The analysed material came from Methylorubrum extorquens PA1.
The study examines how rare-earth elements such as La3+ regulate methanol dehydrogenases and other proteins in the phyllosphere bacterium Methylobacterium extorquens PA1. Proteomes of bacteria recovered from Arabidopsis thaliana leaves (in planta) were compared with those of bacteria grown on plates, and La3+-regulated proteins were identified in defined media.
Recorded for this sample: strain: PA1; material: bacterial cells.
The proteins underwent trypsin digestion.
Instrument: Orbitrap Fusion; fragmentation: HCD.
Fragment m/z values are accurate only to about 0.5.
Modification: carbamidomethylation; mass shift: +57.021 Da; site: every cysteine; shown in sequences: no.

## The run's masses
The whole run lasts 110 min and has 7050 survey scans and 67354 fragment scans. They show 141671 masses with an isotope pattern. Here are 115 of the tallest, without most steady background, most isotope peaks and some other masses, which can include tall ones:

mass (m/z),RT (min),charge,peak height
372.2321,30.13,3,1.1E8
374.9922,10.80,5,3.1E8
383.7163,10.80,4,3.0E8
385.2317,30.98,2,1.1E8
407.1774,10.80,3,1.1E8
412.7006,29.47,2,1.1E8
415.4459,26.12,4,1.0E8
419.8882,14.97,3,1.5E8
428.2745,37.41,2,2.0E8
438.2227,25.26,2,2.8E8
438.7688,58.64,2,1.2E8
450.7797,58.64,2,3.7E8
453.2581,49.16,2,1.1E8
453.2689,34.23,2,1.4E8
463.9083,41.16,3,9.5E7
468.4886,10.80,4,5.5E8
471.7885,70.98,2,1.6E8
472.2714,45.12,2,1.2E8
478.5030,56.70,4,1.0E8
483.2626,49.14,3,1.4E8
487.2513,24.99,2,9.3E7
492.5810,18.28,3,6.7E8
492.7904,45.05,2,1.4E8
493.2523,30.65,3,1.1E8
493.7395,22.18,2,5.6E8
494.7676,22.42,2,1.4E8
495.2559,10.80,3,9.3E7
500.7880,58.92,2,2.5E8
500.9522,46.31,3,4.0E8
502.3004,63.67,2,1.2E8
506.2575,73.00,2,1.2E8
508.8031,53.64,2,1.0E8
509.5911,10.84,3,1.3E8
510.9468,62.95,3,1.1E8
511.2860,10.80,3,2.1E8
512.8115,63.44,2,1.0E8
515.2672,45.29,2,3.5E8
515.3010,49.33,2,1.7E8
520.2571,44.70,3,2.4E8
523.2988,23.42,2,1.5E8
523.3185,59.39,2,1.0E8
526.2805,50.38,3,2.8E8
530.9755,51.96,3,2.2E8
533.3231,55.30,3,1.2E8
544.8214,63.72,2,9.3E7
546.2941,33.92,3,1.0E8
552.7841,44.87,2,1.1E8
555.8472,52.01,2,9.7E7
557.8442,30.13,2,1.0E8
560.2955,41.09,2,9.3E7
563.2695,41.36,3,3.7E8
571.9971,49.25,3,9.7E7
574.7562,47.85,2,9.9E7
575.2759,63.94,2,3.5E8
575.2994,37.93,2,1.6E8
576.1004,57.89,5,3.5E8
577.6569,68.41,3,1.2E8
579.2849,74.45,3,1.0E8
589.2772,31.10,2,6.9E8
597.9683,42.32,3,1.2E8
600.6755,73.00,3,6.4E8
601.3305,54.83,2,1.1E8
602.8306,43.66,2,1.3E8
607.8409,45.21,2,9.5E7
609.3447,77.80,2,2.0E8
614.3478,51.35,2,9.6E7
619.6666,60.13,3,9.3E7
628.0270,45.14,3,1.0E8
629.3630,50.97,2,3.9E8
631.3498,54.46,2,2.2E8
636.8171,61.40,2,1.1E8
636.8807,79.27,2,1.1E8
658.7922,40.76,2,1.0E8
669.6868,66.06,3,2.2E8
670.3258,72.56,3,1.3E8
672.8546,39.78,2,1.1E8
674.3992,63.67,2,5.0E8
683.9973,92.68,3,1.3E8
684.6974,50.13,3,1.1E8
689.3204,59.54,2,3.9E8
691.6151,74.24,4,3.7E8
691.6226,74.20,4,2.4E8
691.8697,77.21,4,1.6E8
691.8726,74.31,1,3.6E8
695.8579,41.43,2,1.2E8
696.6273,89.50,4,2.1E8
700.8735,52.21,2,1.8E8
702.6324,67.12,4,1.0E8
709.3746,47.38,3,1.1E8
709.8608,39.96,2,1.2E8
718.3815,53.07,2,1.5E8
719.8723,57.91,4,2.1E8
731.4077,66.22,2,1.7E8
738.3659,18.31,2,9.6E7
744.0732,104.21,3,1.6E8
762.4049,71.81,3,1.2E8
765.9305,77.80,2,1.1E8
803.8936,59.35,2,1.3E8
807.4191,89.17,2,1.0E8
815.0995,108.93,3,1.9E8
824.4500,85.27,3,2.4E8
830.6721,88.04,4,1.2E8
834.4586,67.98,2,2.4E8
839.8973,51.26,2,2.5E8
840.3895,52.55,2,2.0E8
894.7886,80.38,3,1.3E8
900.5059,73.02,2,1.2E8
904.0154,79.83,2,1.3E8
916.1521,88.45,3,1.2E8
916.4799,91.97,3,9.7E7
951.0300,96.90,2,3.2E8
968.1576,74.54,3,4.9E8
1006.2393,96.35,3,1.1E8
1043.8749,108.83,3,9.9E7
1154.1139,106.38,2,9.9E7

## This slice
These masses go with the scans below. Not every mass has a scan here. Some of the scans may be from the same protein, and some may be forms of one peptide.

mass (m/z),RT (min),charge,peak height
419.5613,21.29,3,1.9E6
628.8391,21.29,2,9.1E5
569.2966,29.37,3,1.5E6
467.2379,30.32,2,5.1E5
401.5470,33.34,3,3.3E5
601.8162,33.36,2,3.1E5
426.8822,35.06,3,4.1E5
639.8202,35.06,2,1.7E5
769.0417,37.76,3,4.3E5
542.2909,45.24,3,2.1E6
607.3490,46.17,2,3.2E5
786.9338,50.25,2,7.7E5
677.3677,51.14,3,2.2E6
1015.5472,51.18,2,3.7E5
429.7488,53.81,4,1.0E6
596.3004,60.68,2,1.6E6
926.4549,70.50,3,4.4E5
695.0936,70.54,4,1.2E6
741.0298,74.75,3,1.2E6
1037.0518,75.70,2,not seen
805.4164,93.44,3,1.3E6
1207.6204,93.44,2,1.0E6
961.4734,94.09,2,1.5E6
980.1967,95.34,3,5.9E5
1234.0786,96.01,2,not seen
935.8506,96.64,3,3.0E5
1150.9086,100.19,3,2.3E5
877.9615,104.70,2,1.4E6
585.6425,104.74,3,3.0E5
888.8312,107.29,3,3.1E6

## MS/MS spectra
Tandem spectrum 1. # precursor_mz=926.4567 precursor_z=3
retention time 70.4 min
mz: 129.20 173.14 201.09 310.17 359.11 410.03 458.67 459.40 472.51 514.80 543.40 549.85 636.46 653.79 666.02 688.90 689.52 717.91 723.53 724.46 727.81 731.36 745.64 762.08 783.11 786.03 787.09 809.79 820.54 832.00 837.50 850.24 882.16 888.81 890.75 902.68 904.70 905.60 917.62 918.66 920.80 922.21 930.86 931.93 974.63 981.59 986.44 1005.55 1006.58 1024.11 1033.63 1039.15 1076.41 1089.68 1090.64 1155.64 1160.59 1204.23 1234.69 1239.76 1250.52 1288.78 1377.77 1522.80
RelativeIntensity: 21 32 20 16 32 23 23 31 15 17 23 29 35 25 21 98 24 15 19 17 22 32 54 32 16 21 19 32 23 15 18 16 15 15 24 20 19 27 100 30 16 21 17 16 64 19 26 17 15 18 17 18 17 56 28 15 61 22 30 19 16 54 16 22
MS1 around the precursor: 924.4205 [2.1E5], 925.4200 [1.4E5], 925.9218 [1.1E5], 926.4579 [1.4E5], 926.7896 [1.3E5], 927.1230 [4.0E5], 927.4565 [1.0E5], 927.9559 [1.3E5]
Interpreted peaks: 173.14 = b2 | 459.40 = y9^2+ | 472.51 = y4 | 543.40 = y5 | 688.90 = b13^2+ | 745.64 = b14^2+ | 809.79 = b15^2+ | 820.54 = y8 | 902.68 = b17^2+ | 917.62 = y9 | 918.66 = y9 M+1 | 920.80 = p-H2O^3+ | 922.21 = b18-H2O^2+ | 930.86 = b18^2+ | 974.63 = y10 | 981.59 = y19^2+ | 1039.15 = y20^2+ | 1089.68 = y11 | 1090.64 = y11 M+1 | 1160.59 = y12 | 1234.69 = b11 | 1288.78 = y13
Peptide call: DGKAEEADRDFAAIQADGPGGYALLAR
How sure: very high
Other contenders: none

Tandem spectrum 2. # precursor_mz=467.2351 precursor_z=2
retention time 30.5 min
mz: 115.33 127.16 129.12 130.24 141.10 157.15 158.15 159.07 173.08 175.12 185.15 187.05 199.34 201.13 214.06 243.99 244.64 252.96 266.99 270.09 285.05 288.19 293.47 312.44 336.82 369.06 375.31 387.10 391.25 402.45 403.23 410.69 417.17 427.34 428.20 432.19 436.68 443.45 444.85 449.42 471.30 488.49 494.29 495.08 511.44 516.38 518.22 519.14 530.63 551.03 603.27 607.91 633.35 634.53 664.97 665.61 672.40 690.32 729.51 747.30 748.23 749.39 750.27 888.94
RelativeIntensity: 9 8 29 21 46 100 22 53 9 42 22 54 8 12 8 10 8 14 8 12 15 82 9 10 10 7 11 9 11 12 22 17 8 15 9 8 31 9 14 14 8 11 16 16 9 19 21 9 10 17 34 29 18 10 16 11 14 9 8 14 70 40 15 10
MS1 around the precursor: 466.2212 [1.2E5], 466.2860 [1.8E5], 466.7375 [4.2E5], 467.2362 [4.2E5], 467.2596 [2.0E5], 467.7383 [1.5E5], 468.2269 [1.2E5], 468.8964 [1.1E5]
Interpreted peaks: 157.15 = y1-H2O | 159.07 = a2 | 175.12 = y1 | 187.05 = b2 | 243.99 = b3 | 288.19 = y2 | 403.23 = y3 | 516.38 = y4 | 603.27 = y5 | 672.40 = y6-H2O | 690.32 = y6 | 747.30 = y7
Peptide call: ADGSSLDLR
How sure: very high
Other contenders: none

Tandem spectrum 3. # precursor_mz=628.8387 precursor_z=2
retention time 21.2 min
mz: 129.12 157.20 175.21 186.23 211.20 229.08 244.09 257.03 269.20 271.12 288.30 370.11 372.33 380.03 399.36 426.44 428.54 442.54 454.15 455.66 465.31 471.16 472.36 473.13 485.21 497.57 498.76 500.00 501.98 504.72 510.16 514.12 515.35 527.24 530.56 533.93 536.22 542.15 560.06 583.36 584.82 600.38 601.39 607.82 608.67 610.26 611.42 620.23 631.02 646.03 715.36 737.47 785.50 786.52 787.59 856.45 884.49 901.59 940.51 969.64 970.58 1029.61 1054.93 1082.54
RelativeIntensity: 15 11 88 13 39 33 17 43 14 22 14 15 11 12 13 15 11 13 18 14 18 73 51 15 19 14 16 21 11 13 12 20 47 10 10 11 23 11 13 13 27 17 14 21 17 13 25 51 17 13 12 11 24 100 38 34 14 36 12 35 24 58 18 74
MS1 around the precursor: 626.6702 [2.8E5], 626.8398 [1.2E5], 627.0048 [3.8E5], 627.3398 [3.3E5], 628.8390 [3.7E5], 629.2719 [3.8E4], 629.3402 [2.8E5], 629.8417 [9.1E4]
Interpreted peaks: 157.20 = y1-H2O | 175.21 = y1 | 211.20 = b2-NH3 | 288.30 = y2 | 471.16 = b4 | 515.35 = y9^2+ | 601.39 = y5 | 620.23 = p-H2O^2+ | 715.36 = y6 | 785.50 = b7 | 786.52 = y7 | 787.59 = y7 M+1 | 856.45 = b8 | 884.49 = y8-NH3 | 901.59 = y8 | 969.64 = b9 | 970.58 = b9 M+1 | 1029.61 = y9 | 1082.54 = b10
Peptide call: ARQDANEALLR
How sure: very high
Other contenders: none

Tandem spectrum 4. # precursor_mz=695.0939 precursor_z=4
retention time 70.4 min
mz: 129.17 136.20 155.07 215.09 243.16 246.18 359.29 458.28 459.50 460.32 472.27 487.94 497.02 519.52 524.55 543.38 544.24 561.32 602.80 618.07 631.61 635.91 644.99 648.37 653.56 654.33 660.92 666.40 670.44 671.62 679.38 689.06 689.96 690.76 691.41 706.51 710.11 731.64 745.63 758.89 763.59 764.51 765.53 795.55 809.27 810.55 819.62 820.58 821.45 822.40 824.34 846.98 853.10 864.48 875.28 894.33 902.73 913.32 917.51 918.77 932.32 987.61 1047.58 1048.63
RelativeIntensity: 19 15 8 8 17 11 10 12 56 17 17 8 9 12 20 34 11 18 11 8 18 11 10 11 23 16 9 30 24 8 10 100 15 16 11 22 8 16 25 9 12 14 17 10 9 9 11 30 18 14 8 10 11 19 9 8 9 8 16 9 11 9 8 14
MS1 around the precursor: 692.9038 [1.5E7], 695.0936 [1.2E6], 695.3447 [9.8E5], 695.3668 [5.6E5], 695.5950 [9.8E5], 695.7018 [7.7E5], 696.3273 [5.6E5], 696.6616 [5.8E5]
Same neutral mass as scan 1, in a different charge state and at about the same time. Shared peaks include scan 1's b13^2+, b17^2+, y4, y5, y8 and y9.
Interpreted peaks: 136.20 = imm Y | 155.07 = b2-H2O | 246.18 = y2 | 359.29 = y3 | 459.50 = y9^2+ or b13^3+ | 472.27 = y4 | 487.94 = y10^2+ | 543.38 = y5 | 544.24 = y5 M+1 | 618.07 = b11^2+ | 644.99 = y13^2+ | 653.56 = b12^2+ or b19^3+ | 689.06 = b13^2+ | 690.76 = p-H2O^4+ | 706.51 = y6 | 763.59 = y7 or y16-H2O^2+ | 809.27 = b15^2+ | 820.58 = y8 | 821.45 = y8 M+1 | 902.73 = b17^2+ | 917.51 = y9
Peptide call: DGKAEEADRDFAAIQADGPGGYALLAR
How sure: very high
Other contenders: none

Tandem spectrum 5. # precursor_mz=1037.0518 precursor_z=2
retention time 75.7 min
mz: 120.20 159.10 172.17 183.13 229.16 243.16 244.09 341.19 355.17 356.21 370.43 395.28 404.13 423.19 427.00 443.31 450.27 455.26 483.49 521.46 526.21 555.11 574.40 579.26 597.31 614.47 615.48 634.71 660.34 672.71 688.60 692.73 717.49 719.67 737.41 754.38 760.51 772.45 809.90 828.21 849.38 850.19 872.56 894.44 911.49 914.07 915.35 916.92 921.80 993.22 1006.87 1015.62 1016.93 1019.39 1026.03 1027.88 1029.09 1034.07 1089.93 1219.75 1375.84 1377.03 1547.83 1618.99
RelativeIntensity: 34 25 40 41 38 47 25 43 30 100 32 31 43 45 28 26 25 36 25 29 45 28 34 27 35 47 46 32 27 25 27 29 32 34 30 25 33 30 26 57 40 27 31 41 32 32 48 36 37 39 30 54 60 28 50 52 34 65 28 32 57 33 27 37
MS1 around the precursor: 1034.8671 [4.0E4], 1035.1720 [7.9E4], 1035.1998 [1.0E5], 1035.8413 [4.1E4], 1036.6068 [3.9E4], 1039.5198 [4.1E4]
Interpreted peaks: 172.17 = b2 | 243.16 = b3 | 356.21 = b4 | 455.26 = b5 | 526.21 = b6 | 579.26 = b7-H2O | 597.31 = b7 | 660.34 = y12^2+ | 688.60 = y13^2+ | 737.41 = b9-H2O | 809.90 = y16^2+ | 1027.88 = p-H2O^2+ | 1219.75 = y11 | 1375.84 = y13 | 1377.03 = y13 M+1 | 1547.83 = y15 | 1618.99 = y16
Peptide call: [Carbamyl]-GAAIVAATGVSVEQATKDSVR
How sure: low
Other contenders: none

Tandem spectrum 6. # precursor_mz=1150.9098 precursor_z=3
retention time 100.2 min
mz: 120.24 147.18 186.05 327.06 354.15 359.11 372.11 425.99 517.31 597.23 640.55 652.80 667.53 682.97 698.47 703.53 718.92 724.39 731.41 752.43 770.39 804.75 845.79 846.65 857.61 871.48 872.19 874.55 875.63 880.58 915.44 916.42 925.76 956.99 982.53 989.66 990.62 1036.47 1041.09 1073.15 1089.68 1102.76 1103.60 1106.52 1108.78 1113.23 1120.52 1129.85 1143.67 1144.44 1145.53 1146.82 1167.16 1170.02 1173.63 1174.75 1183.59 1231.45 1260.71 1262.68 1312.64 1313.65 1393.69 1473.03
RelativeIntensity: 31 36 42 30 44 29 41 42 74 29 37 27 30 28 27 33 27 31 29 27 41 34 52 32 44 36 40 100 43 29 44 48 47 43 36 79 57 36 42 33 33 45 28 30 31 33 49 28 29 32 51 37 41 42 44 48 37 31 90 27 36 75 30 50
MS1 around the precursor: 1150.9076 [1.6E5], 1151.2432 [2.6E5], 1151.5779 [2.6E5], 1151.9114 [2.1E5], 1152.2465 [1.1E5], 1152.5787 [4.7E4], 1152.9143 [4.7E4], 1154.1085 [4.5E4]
Interpreted peaks: 147.18 = y1 | 186.05 = b2 | 359.11 = b7^2+ | 372.11 = b4 | 517.31 = y5 | 698.47 = b7-H2O | 703.53 = y6 | 804.75 = b15^2+ | 874.55 = y8 | 875.63 = y8 M+1 | 915.44 = b9 | 925.76 = b18^2+ | 989.66 = y9 | 990.62 = y9 M+1 | 1102.76 = y10 | 1103.60 = y10 M+1 | 1113.23 = y32^3+ | 1173.63 = y11 | 1260.71 = y12 | 1312.64 = b12 | 1473.03 = y14
Peptide call: NAEGASWAKPNWPVVANGEIVSALDGNWGALEK
How sure: high
Other contenders: none

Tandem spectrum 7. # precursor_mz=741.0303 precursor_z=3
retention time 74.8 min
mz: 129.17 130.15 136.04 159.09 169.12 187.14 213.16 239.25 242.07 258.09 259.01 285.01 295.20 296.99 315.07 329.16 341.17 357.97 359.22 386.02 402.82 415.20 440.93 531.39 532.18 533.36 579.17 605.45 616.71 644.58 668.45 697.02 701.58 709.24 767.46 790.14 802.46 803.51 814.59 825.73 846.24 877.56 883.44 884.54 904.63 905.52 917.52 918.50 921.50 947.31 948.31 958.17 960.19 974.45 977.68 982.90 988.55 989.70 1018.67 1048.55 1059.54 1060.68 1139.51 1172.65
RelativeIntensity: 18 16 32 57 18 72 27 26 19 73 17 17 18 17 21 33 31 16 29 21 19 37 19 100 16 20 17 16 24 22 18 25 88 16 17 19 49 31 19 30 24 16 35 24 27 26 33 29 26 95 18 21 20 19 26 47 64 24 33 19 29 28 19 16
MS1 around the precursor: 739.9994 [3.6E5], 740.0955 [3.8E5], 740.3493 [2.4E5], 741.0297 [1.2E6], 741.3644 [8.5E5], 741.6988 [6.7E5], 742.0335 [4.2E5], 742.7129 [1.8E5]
Interpreted peaks: 136.04 = imm Y | 159.09 = a2 | 169.12 = b2-H2O | 187.14 = b2 | 258.09 = b3 | 329.16 = b4 | 341.17 = y3-H2O | 359.22 = y3 | 531.39 = y5 | 701.58 = y7 or b15-H2O^2+ | 790.14 = y15^2+ | 802.46 = y8 | 803.51 = y8 M+1 | 825.73 = y16^2+ | 846.24 = b18^2+ | 883.44 = y17^2+ | 917.52 = y9 | 921.50 = b10 | 947.31 = y19^2+ | 982.90 = y20^2+ | 988.55 = y10 | 989.70 = y10 M+1 | 1059.54 = y11 | 1172.65 = y12
Peptide call: DAAAGADAYDKLAADTGIGDALR
How sure: very high
Other contenders: none

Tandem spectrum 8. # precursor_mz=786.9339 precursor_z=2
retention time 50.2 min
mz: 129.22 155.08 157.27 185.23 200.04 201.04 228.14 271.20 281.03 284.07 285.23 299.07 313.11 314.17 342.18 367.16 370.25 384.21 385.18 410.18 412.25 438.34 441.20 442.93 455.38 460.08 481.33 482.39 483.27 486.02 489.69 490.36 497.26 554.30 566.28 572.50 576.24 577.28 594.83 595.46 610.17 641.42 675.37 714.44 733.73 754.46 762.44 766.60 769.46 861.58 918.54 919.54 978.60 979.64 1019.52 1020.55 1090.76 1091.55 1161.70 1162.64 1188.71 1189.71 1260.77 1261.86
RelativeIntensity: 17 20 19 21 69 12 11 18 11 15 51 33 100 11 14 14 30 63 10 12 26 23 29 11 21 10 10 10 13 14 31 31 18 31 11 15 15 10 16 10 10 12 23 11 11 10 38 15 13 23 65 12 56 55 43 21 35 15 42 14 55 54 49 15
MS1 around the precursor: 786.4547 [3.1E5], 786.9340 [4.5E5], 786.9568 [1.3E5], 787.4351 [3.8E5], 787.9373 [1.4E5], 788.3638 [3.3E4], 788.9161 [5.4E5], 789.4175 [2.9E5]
Interpreted peaks: 129.22 = b2 | 200.04 = b3 | 285.23 = a4 | 313.11 = b4 | 384.21 = a5 | 412.25 = b5 | 455.38 = a6 | 460.08 = y9^2+ | 483.27 = b6 | 554.30 = b7 | 576.24 = y5 | 675.37 = y6 | 762.44 = y7 | 861.58 = y8 | 918.54 = y9 | 919.54 = y9 M+1 | 1019.52 = y10 | 1020.55 = y10 M+1 | 1090.76 = y11 | 1161.70 = y12 | 1162.64 = y12 M+1 | 1260.77 = y13 | 1261.86 = y13 M+1
Peptide call: GAAIVAATGVSVEQATK
How sure: very high
Other contenders: none

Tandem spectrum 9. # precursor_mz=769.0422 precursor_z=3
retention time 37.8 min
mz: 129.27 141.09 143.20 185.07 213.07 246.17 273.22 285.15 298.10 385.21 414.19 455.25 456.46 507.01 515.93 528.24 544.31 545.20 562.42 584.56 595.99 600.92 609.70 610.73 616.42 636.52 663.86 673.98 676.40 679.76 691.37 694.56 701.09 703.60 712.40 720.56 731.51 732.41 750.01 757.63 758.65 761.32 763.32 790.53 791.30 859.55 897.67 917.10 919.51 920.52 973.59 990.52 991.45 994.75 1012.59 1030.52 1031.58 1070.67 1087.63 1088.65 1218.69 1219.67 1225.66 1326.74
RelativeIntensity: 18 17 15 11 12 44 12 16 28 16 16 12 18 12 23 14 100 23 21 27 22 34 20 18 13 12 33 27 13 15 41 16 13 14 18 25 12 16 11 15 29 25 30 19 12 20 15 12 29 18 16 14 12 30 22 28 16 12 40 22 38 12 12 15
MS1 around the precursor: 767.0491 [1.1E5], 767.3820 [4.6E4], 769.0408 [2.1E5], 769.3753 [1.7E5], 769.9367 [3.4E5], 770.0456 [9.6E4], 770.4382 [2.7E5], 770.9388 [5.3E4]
Interpreted peaks: 143.20 = a2 | 246.17 = y2 | 455.25 = b4 | 544.31 = y11^2+ | 562.42 = y6 | 600.92 = b12-H2O^2+ | 691.37 = y7 | 731.51 = b6 | 758.65 = b15^2+ | 763.32 = p-H2O^3+ | 790.53 = y8 | 859.55 = b7 | 919.51 = y9 | 920.52 = y9 M+1 | 990.52 = y10 | 994.75 = y20^2+ | 1030.52 = b21^2+ | 1087.63 = y11 | 1088.65 = y11 M+1 | 1218.69 = b12 | 1219.67 = b12 M+1
Peptide call: AVFHEFKGGSASPAEVEGSGDVK
How sure: very high
Other contenders: none

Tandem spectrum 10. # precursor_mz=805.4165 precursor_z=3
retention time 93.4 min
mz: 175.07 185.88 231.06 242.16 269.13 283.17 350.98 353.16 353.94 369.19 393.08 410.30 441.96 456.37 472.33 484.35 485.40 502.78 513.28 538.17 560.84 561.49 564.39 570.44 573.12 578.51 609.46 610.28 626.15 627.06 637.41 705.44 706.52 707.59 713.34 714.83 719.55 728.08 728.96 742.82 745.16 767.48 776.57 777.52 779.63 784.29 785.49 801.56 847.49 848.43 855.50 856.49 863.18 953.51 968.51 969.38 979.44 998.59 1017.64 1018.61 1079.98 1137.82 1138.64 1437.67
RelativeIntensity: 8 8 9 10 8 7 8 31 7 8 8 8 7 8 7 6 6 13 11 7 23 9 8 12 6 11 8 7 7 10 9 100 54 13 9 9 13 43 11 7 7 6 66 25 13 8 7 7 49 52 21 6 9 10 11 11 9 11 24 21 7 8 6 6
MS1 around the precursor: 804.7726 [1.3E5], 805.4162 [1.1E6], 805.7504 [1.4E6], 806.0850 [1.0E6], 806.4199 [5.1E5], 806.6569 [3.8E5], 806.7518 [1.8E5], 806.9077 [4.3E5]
Interpreted peaks: 175.07 = y1 | 353.16 = y6^2+ | 369.19 = b4-H2O | 484.35 = b5-H2O | 705.44 = y6 | 706.52 = y6 M+1 | 713.34 = b7 | 728.08 = b15^2+ | 767.48 = b8-NH3 | 776.57 = y7 | 777.52 = y7 M+1 | 784.29 = b8 or b16^2+ | 847.49 = y8 | 855.50 = b9 | 856.49 = b9 M+1 | 968.51 = b10 | 1017.64 = y10 | 1437.67 = b15-NH3
Peptide call: LDGTDPNAALTSLQGLAAPTNAFR
How sure: high
Other contenders: none

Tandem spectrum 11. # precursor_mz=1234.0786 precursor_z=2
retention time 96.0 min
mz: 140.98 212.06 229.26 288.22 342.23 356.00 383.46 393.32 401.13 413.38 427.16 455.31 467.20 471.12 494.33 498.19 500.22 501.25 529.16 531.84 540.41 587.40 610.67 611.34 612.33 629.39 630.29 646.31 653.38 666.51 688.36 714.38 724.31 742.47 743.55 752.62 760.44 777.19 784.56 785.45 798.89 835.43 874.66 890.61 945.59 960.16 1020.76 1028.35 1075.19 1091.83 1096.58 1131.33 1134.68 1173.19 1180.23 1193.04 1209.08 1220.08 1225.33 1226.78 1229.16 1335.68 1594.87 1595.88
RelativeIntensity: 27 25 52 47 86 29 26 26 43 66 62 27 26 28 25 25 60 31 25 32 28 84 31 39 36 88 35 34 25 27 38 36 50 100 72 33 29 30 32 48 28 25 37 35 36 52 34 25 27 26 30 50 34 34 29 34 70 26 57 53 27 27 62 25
Interpreted peaks: 229.26 = b2 | 288.22 = y2 | 342.23 = b3 | 413.38 = b4 | 500.22 = y4 or b5 | 587.40 = y5 | 611.34 = b6-H2O | 629.39 = b6 | 630.29 = b6 M+1 | 688.36 = y6 | 742.47 = b7 | 1028.35 = y18^2+ | 1134.68 = y10 | 1225.33 = p-H2O^2+ | 1594.87 = y14 | 1595.88 = y14 M+1
Peptide call: DLLASELMPYAESETETSPDLR
How sure: very high
Other contenders: none

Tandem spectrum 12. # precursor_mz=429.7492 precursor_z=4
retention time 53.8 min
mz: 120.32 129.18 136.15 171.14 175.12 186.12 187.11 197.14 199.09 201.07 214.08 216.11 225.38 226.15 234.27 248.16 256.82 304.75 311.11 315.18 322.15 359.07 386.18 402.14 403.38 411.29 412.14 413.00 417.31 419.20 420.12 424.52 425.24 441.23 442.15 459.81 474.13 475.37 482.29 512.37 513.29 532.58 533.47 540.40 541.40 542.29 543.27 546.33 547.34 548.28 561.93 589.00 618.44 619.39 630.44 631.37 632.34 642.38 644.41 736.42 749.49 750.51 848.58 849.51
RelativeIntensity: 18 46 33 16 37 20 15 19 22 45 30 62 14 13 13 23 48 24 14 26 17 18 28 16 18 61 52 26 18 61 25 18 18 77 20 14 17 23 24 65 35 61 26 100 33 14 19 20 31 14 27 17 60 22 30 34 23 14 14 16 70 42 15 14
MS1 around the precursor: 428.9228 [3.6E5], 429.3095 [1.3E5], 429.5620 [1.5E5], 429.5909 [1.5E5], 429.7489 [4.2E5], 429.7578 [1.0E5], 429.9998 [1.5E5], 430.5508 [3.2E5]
Interpreted peaks: 175.12 = y1 | 186.12 = a2 | 197.14 = b2-NH3 | 214.08 = b2 | 322.15 = y2 | 419.20 = y3 | 441.23 = b4 | 442.15 = b4 M+1 | 475.37 = b9-H2O^2+ | 532.58 = y9^2+ | 540.40 = b5 | 541.40 = b5 M+1 | 547.34 = y4 | 548.28 = y4 M+1 | 589.00 = y10^2+ | 618.44 = y5 | 619.39 = y5 M+1 | 736.42 = b7-H2O | 749.49 = y6 | 750.51 = y6 M+1 | 848.58 = y7
Peptide call: GRLNVLTNVMAKPFR
How sure: very high
Other contenders: none

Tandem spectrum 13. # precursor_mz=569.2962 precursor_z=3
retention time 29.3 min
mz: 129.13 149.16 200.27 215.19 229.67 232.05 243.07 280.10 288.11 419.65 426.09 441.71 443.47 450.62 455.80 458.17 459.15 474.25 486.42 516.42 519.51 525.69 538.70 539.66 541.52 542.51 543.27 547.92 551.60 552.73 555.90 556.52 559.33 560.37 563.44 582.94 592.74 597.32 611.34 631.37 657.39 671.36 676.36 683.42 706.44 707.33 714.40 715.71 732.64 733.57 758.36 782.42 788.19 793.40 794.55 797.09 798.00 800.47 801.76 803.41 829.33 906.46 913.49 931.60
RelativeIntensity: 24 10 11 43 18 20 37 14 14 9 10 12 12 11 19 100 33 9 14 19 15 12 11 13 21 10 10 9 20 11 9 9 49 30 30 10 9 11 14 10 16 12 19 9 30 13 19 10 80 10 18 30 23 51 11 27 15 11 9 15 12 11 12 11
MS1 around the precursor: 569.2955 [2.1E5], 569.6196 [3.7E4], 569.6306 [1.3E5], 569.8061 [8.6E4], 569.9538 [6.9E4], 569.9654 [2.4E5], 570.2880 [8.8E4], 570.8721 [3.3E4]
Interpreted peaks: 215.19 = a2 | 232.05 = y2 | 243.07 = b2 | 458.17 = y4 | 459.15 = y4 M+1 | 543.27 = b5 | 559.33 = y5 | 563.44 = p-H2O^3+ | 671.36 = b6 | 706.44 = y6 | 707.33 = y6 M+1 | 732.64 = y13^2+ | 782.42 = b7-H2O | 793.40 = y7 | 794.55 = y7 M+1 | 797.09 = y14^2+ | 800.47 = b7 | 906.46 = y8 | 913.49 = b8
Peptide call: IEGKDKEISFTPEGR
How sure: very high
Other contenders: none

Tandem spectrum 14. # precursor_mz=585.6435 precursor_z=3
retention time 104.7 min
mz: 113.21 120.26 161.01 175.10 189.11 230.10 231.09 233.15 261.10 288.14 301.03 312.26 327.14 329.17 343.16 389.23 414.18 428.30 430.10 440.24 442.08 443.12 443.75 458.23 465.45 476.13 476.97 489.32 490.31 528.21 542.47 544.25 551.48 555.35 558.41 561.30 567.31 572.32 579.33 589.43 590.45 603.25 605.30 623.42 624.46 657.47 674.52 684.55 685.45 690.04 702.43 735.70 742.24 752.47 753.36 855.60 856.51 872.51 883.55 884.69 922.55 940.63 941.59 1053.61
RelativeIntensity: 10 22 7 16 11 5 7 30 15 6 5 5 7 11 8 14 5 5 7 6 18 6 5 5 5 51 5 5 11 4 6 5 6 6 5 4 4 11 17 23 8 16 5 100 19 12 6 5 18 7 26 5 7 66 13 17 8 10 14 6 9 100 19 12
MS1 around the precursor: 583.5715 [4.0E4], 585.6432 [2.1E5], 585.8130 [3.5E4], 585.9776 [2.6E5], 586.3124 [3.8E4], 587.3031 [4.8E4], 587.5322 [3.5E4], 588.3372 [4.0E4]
Interpreted peaks: 120.26 = imm F | 175.10 = y1 | 233.15 = a2 | 261.10 = b2 | 288.14 = y2 | 312.26 = y5^2+ | 389.23 = y3 | 442.08 = y7^2+ | 458.23 = y4-H2O | 476.13 = y4 | 476.97 = y4 M+1 | 489.32 = b4 | 603.25 = b5 | 605.30 = y5-H2O | 623.42 = y5 | 624.46 = y5 M+1 | 685.45 = b6-NH3 | 702.43 = b6 | 752.47 = y6 | 753.36 = y6 M+1 | 872.51 = b8 | 883.55 = y7 | 884.69 = y7 M+1 | 940.63 = y8 | 941.59 = y8 M+1 | 1053.61 = y9
Peptide call: IFLDNVLGMEFSTIR
How sure: very high
Other contenders: none

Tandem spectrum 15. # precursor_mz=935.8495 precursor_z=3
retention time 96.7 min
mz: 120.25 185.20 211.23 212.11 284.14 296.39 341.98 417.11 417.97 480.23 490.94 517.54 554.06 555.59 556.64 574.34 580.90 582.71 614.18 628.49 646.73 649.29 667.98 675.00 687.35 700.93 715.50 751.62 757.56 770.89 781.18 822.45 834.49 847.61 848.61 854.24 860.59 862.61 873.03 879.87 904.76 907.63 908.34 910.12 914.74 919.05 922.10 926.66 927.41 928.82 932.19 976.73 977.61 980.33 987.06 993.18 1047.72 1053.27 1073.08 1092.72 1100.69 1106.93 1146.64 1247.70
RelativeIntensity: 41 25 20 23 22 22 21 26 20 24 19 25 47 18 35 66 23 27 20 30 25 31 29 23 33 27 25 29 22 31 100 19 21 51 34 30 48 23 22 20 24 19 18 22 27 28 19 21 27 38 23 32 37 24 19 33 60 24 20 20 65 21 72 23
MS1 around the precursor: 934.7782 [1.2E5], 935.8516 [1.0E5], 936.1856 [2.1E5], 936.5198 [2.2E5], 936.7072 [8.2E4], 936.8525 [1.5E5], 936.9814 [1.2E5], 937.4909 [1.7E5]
Interpreted peaks: 120.25 = imm F | 185.20 = a2 | 517.54 = y5 | 574.34 = y6 | 649.29 = b6 | 687.35 = y7 | 757.56 = y23^3+ | 781.18 = b16^2+ | 847.61 = y8 | 848.61 = y8 M+1 | 976.73 = y9 | 980.33 = b20^2+ | 1047.72 = y10 | 1100.69 = b11 | 1146.64 = y11 | 1247.70 = b12
Peptide call: VLPLLIHGDAAFAGQGVVAECLGLSGLK
How sure: high
Other contenders: none

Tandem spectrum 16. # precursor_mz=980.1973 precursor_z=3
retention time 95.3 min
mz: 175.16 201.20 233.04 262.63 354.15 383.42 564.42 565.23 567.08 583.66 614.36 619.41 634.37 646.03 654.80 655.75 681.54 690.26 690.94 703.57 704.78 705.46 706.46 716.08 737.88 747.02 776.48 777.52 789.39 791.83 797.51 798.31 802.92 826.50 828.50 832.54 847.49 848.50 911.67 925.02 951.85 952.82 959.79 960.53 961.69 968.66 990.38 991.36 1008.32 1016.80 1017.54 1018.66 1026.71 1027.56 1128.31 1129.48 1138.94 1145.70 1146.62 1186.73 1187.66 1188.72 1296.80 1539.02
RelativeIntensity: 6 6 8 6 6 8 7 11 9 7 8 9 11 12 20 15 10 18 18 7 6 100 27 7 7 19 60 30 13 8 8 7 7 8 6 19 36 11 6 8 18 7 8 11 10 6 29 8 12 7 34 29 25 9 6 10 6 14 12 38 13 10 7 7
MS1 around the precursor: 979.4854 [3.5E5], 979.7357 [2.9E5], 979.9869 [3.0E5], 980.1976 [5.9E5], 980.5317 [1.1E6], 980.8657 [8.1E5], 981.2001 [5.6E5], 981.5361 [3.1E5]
Against scan 10, this peptide measures about 524.34 Da heavier. The peaks in common include scan 10's y1, y6, y7, y8 and y10. Moved by the same mass, divided by the ion's charge: that scan's b15^2+ to 990.38 (b20^2+ here).
Interpreted peaks: 175.16 = y1 | 619.41 = b12^2+ | 654.80 = b13^2+ | 681.54 = b14-H2O^2+ | 690.26 = b14^2+ | 705.46 = y6 | 706.46 = y6 M+1 | 737.88 = b15-H2O^2+ | 747.02 = b15^2+ | 776.48 = y7 | 777.52 = y7 M+1 | 797.51 = b16^2+ | 847.49 = y8 | 848.50 = y8 M+1 | 911.67 = b9 | 960.53 = y9 | 990.38 = b20^2+ | 1017.54 = y10 | 1026.71 = b10 | 1027.56 = b10 M+1 | 1145.70 = y11 | 1146.62 = y11 M+1
Peptide call: AALLRLDGTDPNAALTSLQGLAAPTNAFR
How sure: very high
Other contenders: none

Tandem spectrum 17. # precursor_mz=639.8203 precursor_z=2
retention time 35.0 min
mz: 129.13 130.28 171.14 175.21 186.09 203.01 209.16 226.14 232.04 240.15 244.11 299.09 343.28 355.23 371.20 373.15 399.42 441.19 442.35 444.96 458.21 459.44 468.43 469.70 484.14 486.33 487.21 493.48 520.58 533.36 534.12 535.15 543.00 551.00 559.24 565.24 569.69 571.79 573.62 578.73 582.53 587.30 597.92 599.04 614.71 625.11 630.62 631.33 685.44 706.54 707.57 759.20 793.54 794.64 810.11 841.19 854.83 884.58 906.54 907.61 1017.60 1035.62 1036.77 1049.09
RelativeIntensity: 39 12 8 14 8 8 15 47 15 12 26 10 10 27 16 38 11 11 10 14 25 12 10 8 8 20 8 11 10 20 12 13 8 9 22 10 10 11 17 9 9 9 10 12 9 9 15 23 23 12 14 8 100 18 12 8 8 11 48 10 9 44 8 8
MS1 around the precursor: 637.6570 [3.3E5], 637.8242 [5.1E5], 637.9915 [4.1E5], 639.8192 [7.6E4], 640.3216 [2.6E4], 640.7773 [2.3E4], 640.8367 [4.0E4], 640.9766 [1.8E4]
Compared with scan 13, the neutral mass is about 427.24 Da lighter. The peaks in common include scan 13's y2, y4, y5, y6, y7 and y8. Moved by the same mass: scan 13's b6 to 244.11 (b2 here), b7 to 373.15 (b3 here), b8 to 486.33 (b4 here).
Interpreted peaks: 175.21 = y1 | 226.14 = b2-H2O | 232.04 = y2 | 244.11 = b2 | 343.28 = y3-H2O | 355.23 = b3-H2O | 373.15 = b3 | 441.19 = y4-NH3 | 458.21 = y4 | 468.43 = b4-H2O | 486.33 = b4 | 487.21 = b4 M+1 | 559.24 = y5 | 582.53 = y10^2+ | 706.54 = y6 | 793.54 = y7 | 794.64 = y7 M+1 | 906.54 = y8 | 907.61 = y8 M+1 | 1017.60 = y9-H2O | 1035.62 = y9 | 1036.77 = y9 M+1
Peptide call: DKEISFTPEGR
How sure: very high
Other contenders: none

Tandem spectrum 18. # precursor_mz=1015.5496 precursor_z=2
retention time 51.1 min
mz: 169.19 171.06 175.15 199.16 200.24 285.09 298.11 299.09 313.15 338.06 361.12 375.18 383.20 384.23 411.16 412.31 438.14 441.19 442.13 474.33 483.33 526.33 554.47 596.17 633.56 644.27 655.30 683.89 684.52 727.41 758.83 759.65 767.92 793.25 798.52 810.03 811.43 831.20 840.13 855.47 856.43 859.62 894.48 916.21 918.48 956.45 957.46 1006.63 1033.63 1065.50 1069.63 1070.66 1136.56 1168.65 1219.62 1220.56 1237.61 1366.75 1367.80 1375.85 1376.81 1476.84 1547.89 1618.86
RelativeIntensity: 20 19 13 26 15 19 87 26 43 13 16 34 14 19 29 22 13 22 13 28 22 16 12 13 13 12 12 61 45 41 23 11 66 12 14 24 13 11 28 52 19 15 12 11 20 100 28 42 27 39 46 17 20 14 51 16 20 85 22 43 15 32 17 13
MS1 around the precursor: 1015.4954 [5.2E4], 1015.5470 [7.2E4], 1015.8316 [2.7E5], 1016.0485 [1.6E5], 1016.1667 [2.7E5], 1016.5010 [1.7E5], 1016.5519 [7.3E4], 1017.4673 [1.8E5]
Compared with scan 8, the neutral mass is about 457.23 Da heavier. Recurring here: that scan's b4, b6 and b7. Shifted by that mass: that scan's y5 to 1033.63 (y9 here), y7 to 1219.62 (y11 here), y9 to 1375.85 (y13 here), y10 to 1476.84 (y14 here), y11 to 1547.89 (y15 here).
Interpreted peaks: 175.15 = y1 | 313.15 = b4 | 361.12 = y3 | 384.23 = a5 | 483.33 = b6 | 526.33 = a7 | 554.47 = b7 | 655.30 = b8 | 684.52 = a9 | 810.03 = y16^2+ | 811.43 = b10 | 859.62 = y17^2+ | 916.21 = y18^2+ | 1006.63 = p-H2O^2+ | 1033.63 = y9 | 1219.62 = y11 | 1220.56 = y11 M+1 | 1237.61 = b14-NH3 | 1375.85 = y13 | 1376.81 = y13 M+1 | 1476.84 = y14 | 1547.89 = y15 | 1618.86 = y16
Peptide call: GAAIVAATGVSVEQATKDSVR
How sure: very high
Other contenders: none

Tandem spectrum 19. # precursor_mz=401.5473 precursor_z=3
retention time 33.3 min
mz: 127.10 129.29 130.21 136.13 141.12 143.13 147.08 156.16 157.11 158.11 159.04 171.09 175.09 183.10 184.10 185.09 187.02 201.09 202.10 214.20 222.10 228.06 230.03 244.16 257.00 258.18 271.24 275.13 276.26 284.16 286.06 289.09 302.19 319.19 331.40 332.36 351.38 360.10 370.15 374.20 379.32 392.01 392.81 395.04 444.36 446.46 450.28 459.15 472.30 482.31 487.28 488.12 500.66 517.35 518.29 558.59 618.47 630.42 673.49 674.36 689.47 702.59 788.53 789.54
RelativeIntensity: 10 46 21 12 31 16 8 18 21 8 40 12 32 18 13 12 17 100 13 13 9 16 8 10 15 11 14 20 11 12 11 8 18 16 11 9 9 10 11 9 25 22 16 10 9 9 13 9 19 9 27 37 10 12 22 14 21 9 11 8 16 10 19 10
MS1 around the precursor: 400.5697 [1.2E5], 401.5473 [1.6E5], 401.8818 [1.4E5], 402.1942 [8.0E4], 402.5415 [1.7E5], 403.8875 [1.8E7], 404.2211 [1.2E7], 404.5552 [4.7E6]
Interpreted peaks: 147.08 = y1 | 201.09 = a2 | 275.13 = y2 | 286.06 = b3 | 374.20 = y3 | 459.15 = y8^2+ | 487.28 = y4 | 488.12 = y9^2+ | 673.49 = y6 | 788.53 = y7 | 789.54 = y7 M+1
Peptide call: DLGEDDALVKK
How sure: very high
Other contenders: none

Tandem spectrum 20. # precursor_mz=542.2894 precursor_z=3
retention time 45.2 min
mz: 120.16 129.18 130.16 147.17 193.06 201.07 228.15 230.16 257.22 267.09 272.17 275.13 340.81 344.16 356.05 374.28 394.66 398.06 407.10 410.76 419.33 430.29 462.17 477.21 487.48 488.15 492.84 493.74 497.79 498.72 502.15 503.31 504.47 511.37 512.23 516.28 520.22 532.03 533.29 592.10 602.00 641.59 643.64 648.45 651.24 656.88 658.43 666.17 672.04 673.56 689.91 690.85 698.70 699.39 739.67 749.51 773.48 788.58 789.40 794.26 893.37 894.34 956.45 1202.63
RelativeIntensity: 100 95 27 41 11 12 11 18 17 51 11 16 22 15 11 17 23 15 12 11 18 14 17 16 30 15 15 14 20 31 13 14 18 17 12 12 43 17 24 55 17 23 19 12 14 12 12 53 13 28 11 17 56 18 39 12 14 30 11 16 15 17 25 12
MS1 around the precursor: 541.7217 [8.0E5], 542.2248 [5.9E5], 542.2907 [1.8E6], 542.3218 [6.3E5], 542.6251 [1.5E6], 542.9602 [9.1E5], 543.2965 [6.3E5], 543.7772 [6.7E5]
Against scan 19, the neutral mass is about 422.23 Da heavier. Shared peaks include that scan's y1, y2, y3, y4, y6, y7 and y9^2+.
Interpreted peaks: 120.16 = imm F | 129.18 = y1-H2O | 147.17 = y1 | 257.22 = y2-H2O | 267.09 = a2 | 275.13 = y2 | 374.28 = y3 | 419.33 = b7^2+ | 477.21 = b8^2+ | 487.48 = y4 | 488.15 = y9^2+ | 520.22 = b4-H2O | 602.00 = y11^2+ | 666.17 = y12^2+ | 673.56 = y6 | 739.67 = y13^2+ | 788.58 = y7 | 789.40 = y7 M+1 | 1202.63 = y11
Peptide call: FFKDLGEDDALVKK
How sure: very high
Other contenders: none

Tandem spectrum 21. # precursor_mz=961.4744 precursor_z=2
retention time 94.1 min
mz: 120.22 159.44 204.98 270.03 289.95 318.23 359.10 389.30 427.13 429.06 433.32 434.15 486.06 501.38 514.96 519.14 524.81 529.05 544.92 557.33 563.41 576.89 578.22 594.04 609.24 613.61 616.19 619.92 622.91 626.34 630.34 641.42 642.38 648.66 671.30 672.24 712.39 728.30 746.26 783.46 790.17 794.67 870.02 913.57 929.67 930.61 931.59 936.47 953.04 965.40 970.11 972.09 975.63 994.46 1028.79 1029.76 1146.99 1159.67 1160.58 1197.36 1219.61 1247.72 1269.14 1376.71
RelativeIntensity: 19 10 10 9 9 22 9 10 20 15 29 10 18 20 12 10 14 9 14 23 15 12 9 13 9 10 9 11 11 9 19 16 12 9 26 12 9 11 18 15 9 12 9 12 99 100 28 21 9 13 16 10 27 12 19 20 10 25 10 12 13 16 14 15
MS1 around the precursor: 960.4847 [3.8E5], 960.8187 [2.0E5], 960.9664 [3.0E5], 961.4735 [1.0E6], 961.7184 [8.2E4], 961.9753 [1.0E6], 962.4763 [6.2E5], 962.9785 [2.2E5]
Interpreted peaks: 204.98 = b2 | 318.23 = b3 | 433.32 = b4 | 434.15 = b4 M+1 | 501.38 = y4 | 514.96 = y9^2+ | 630.34 = y5 | 929.67 = y8 | 1028.79 = y9 | 1159.67 = y10 | 1160.58 = y10 M+1
Peptide call: FGLDGGESMVPAMEQIIK
How sure: high
Other contenders: none

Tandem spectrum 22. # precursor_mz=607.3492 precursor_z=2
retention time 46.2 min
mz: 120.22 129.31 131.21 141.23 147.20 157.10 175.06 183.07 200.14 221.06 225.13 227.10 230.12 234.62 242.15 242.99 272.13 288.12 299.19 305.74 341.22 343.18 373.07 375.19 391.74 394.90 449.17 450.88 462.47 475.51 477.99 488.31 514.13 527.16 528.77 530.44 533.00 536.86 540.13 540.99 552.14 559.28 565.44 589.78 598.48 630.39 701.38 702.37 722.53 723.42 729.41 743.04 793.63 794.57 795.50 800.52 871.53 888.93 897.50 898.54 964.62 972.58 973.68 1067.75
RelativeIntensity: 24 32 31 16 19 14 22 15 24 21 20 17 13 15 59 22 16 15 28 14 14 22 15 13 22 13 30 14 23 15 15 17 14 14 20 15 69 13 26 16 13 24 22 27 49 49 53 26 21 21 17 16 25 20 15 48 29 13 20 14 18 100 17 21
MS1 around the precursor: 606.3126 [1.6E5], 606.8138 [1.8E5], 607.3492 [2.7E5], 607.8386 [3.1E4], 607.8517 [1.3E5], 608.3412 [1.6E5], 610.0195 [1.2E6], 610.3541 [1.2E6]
Interpreted peaks: 157.10 = y1-H2O | 175.06 = y1 | 225.13 = b2-NH3 | 242.15 = b2 | 343.18 = b3 | 375.19 = y3 | 488.31 = y4 | 559.28 = y5 | 598.48 = p-H2O^2+ | 630.39 = y6 | 701.38 = y7 | 702.37 = y7 M+1 | 800.52 = y8 | 871.53 = y9 | 972.58 = y10 | 973.68 = y10 M+1
Peptide call: IQTAVAAAIAER
How sure: very high
Other contenders: none

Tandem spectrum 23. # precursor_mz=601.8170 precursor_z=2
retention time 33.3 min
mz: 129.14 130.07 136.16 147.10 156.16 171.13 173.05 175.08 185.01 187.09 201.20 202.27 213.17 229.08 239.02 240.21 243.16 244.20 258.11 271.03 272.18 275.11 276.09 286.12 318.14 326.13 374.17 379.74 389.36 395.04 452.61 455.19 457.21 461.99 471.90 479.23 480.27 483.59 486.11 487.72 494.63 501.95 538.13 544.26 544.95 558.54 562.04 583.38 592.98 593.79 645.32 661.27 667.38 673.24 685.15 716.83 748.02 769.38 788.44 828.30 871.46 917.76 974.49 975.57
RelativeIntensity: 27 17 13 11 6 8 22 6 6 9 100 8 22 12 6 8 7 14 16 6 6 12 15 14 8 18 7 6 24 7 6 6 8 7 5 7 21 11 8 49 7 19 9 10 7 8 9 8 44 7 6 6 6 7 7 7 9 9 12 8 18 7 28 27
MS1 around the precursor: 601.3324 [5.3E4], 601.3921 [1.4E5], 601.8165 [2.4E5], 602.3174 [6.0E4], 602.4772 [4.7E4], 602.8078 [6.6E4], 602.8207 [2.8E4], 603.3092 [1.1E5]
Same neutral mass as scan 19, in a different charge state and at about the same time. Recurring here: scan 19's b3, y1, y2, y3, y7 and y9^2+.
Interpreted peaks: 147.10 = y1 | 201.20 = a2 | 229.08 = b2 | 258.11 = a3 | 275.11 = y2 | 286.12 = b3 | 374.17 = y3 | 487.72 = y9^2+ | 544.26 = y10^2+ | 592.98 = p-H2O^2+ | 645.32 = b6 | 788.44 = y7 | 974.49 = y9
Peptide call: DLGEDDALVKK
How sure: very high
Other contenders: none

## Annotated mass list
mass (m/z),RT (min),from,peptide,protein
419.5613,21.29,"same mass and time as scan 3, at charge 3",ARQDANEALLR,2-oxoglutarate dehydrogenase E1 component (A0AAX3WMK6)
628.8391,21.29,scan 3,ARQDANEALLR,2-oxoglutarate dehydrogenase E1 component (A0AAX3WMK6)
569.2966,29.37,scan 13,IEGKDKEISFTPEGR,2-oxoglutarate dehydrogenase E1 component (A0AAX3WMK6)
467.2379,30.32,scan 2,ADGSSLDLR,Blue-light-activated histidine kinase (A0A1P8QRY5)
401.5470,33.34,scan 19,DLGEDDALVKK,2-oxoglutarate dehydrogenase E1 component (A0AAX3WMK6)
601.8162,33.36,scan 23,DLGEDDALVKK,2-oxoglutarate dehydrogenase E1 component (A0AAX3WMK6)
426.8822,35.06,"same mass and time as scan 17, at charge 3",DKEISFTPEGR,2-oxoglutarate dehydrogenase E1 component (A0AAX3WMK6)
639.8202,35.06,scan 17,DKEISFTPEGR,2-oxoglutarate dehydrogenase E1 component (A0AAX3WMK6)
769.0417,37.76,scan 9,AVFHEFKGGSASPAEVEGSGDVK,2-oxoglutarate dehydrogenase E1 component (A0AAX3WMK6)
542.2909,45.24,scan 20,FFKDLGEDDALVKK,2-oxoglutarate dehydrogenase E1 component (A0AAX3WMK6)
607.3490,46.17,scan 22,IQTAVAAAIAER,Blue-light-activated histidine kinase (A0A1P8QRY5)
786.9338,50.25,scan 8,GAAIVAATGVSVEQATK,2-oxoglutarate dehydrogenase E1 component (A0AAX3WMK6)
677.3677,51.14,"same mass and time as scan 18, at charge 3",GAAIVAATGVSVEQATKDSVR,2-oxoglutarate dehydrogenase E1 component (A0AAX3WMK6)
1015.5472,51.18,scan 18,GAAIVAATGVSVEQATKDSVR,2-oxoglutarate dehydrogenase E1 component (A0AAX3WMK6)
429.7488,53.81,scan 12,GRLNVLTNVMAKPFR,2-oxoglutarate dehydrogenase E1 component (A0AAX3WMK6)
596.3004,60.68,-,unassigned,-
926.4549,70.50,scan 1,DGKAEEADRDFAAIQADGPGGYALLAR,Tetratricopeptide repeat protein (A0AAX3WFA1)
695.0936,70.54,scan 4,DGKAEEADRDFAAIQADGPGGYALLAR,Tetratricopeptide repeat protein (A0AAX3WFA1)
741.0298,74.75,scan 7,DAAAGADAYDKLAADTGIGDALR,Tetratricopeptide repeat protein (A0AAX3WFA1)
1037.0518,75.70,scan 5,[Carbamyl]-GAAIVAATGVSVEQATKDSVR (only a guess),"2-oxoglutarate dehydrogenase E1 component (A0AAX3WMK6), if the peptide is right"
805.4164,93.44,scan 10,LDGTDPNAALTSLQGLAAPTNAFR,Tetratricopeptide repeat protein (A0AAX3WFA1)
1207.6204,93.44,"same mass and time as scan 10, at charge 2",LDGTDPNAALTSLQGLAAPTNAFR,Tetratricopeptide repeat protein (A0AAX3WFA1)
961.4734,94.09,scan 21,FGLDGGESMVPAMEQIIK,2-oxoglutarate dehydrogenase E1 component (A0AAX3WMK6)
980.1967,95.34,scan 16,AALLRLDGTDPNAALTSLQGLAAPTNAFR,Tetratricopeptide repeat protein (A0AAX3WFA1)
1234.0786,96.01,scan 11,DLLASELMPYAESETETSPDLR,Blue-light-activated histidine kinase (A0A1P8QRY5)
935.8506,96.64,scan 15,VLPLLIHGDAAFAGQGVVAECLGLSGLK,2-oxoglutarate dehydrogenase E1 component (A0AAX3WMK6)
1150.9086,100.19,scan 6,NAEGASWAKPNWPVVANGEIVSALDGNWGALEK,2-oxoglutarate dehydrogenase E1 component (A0AAX3WMK6)
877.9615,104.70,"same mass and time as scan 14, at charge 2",IFLDNVLGMEFSTIR,2-oxoglutarate dehydrogenase E1 component (A0AAX3WMK6)
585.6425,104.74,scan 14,IFLDNVLGMEFSTIR,2-oxoglutarate dehydrogenase E1 component (A0AAX3WMK6)
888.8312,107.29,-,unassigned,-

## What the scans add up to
- Scans 1, 4, 7, 10 and 16: 4 peptides of Tetratricopeptide repeat protein (KEC54_22720, A0AAX3WFA1, Methylorubrum extorquens). These scans cover residues 72-98, 109-131 and 138-166 of its 236 residues.
- Scans 2, 11 and 22: 3 peptides of Blue-light-activated histidine kinase (TK0001_2423, A0A1P8QRY5, Methylorubrum extorquens). These scans cover residues 89-97, 182-193 and 444-465 of its 583 residues.
- Scans 3, 6, 8, 9, 12, 13, 14, 15, 17, 18, 19, 20, 21 and 23: 13 peptides of 2-oxoglutarate dehydrogenase E1 component (KEC54_09435, A0AAX3WMK6, Methylorubrum extorquens). These scans cover residues 2-12, 45-91, 112-132, 180-194, 228-242, 269-286, 304-341 and 396-423 of its 996 residues. Scan 5 may belong here too.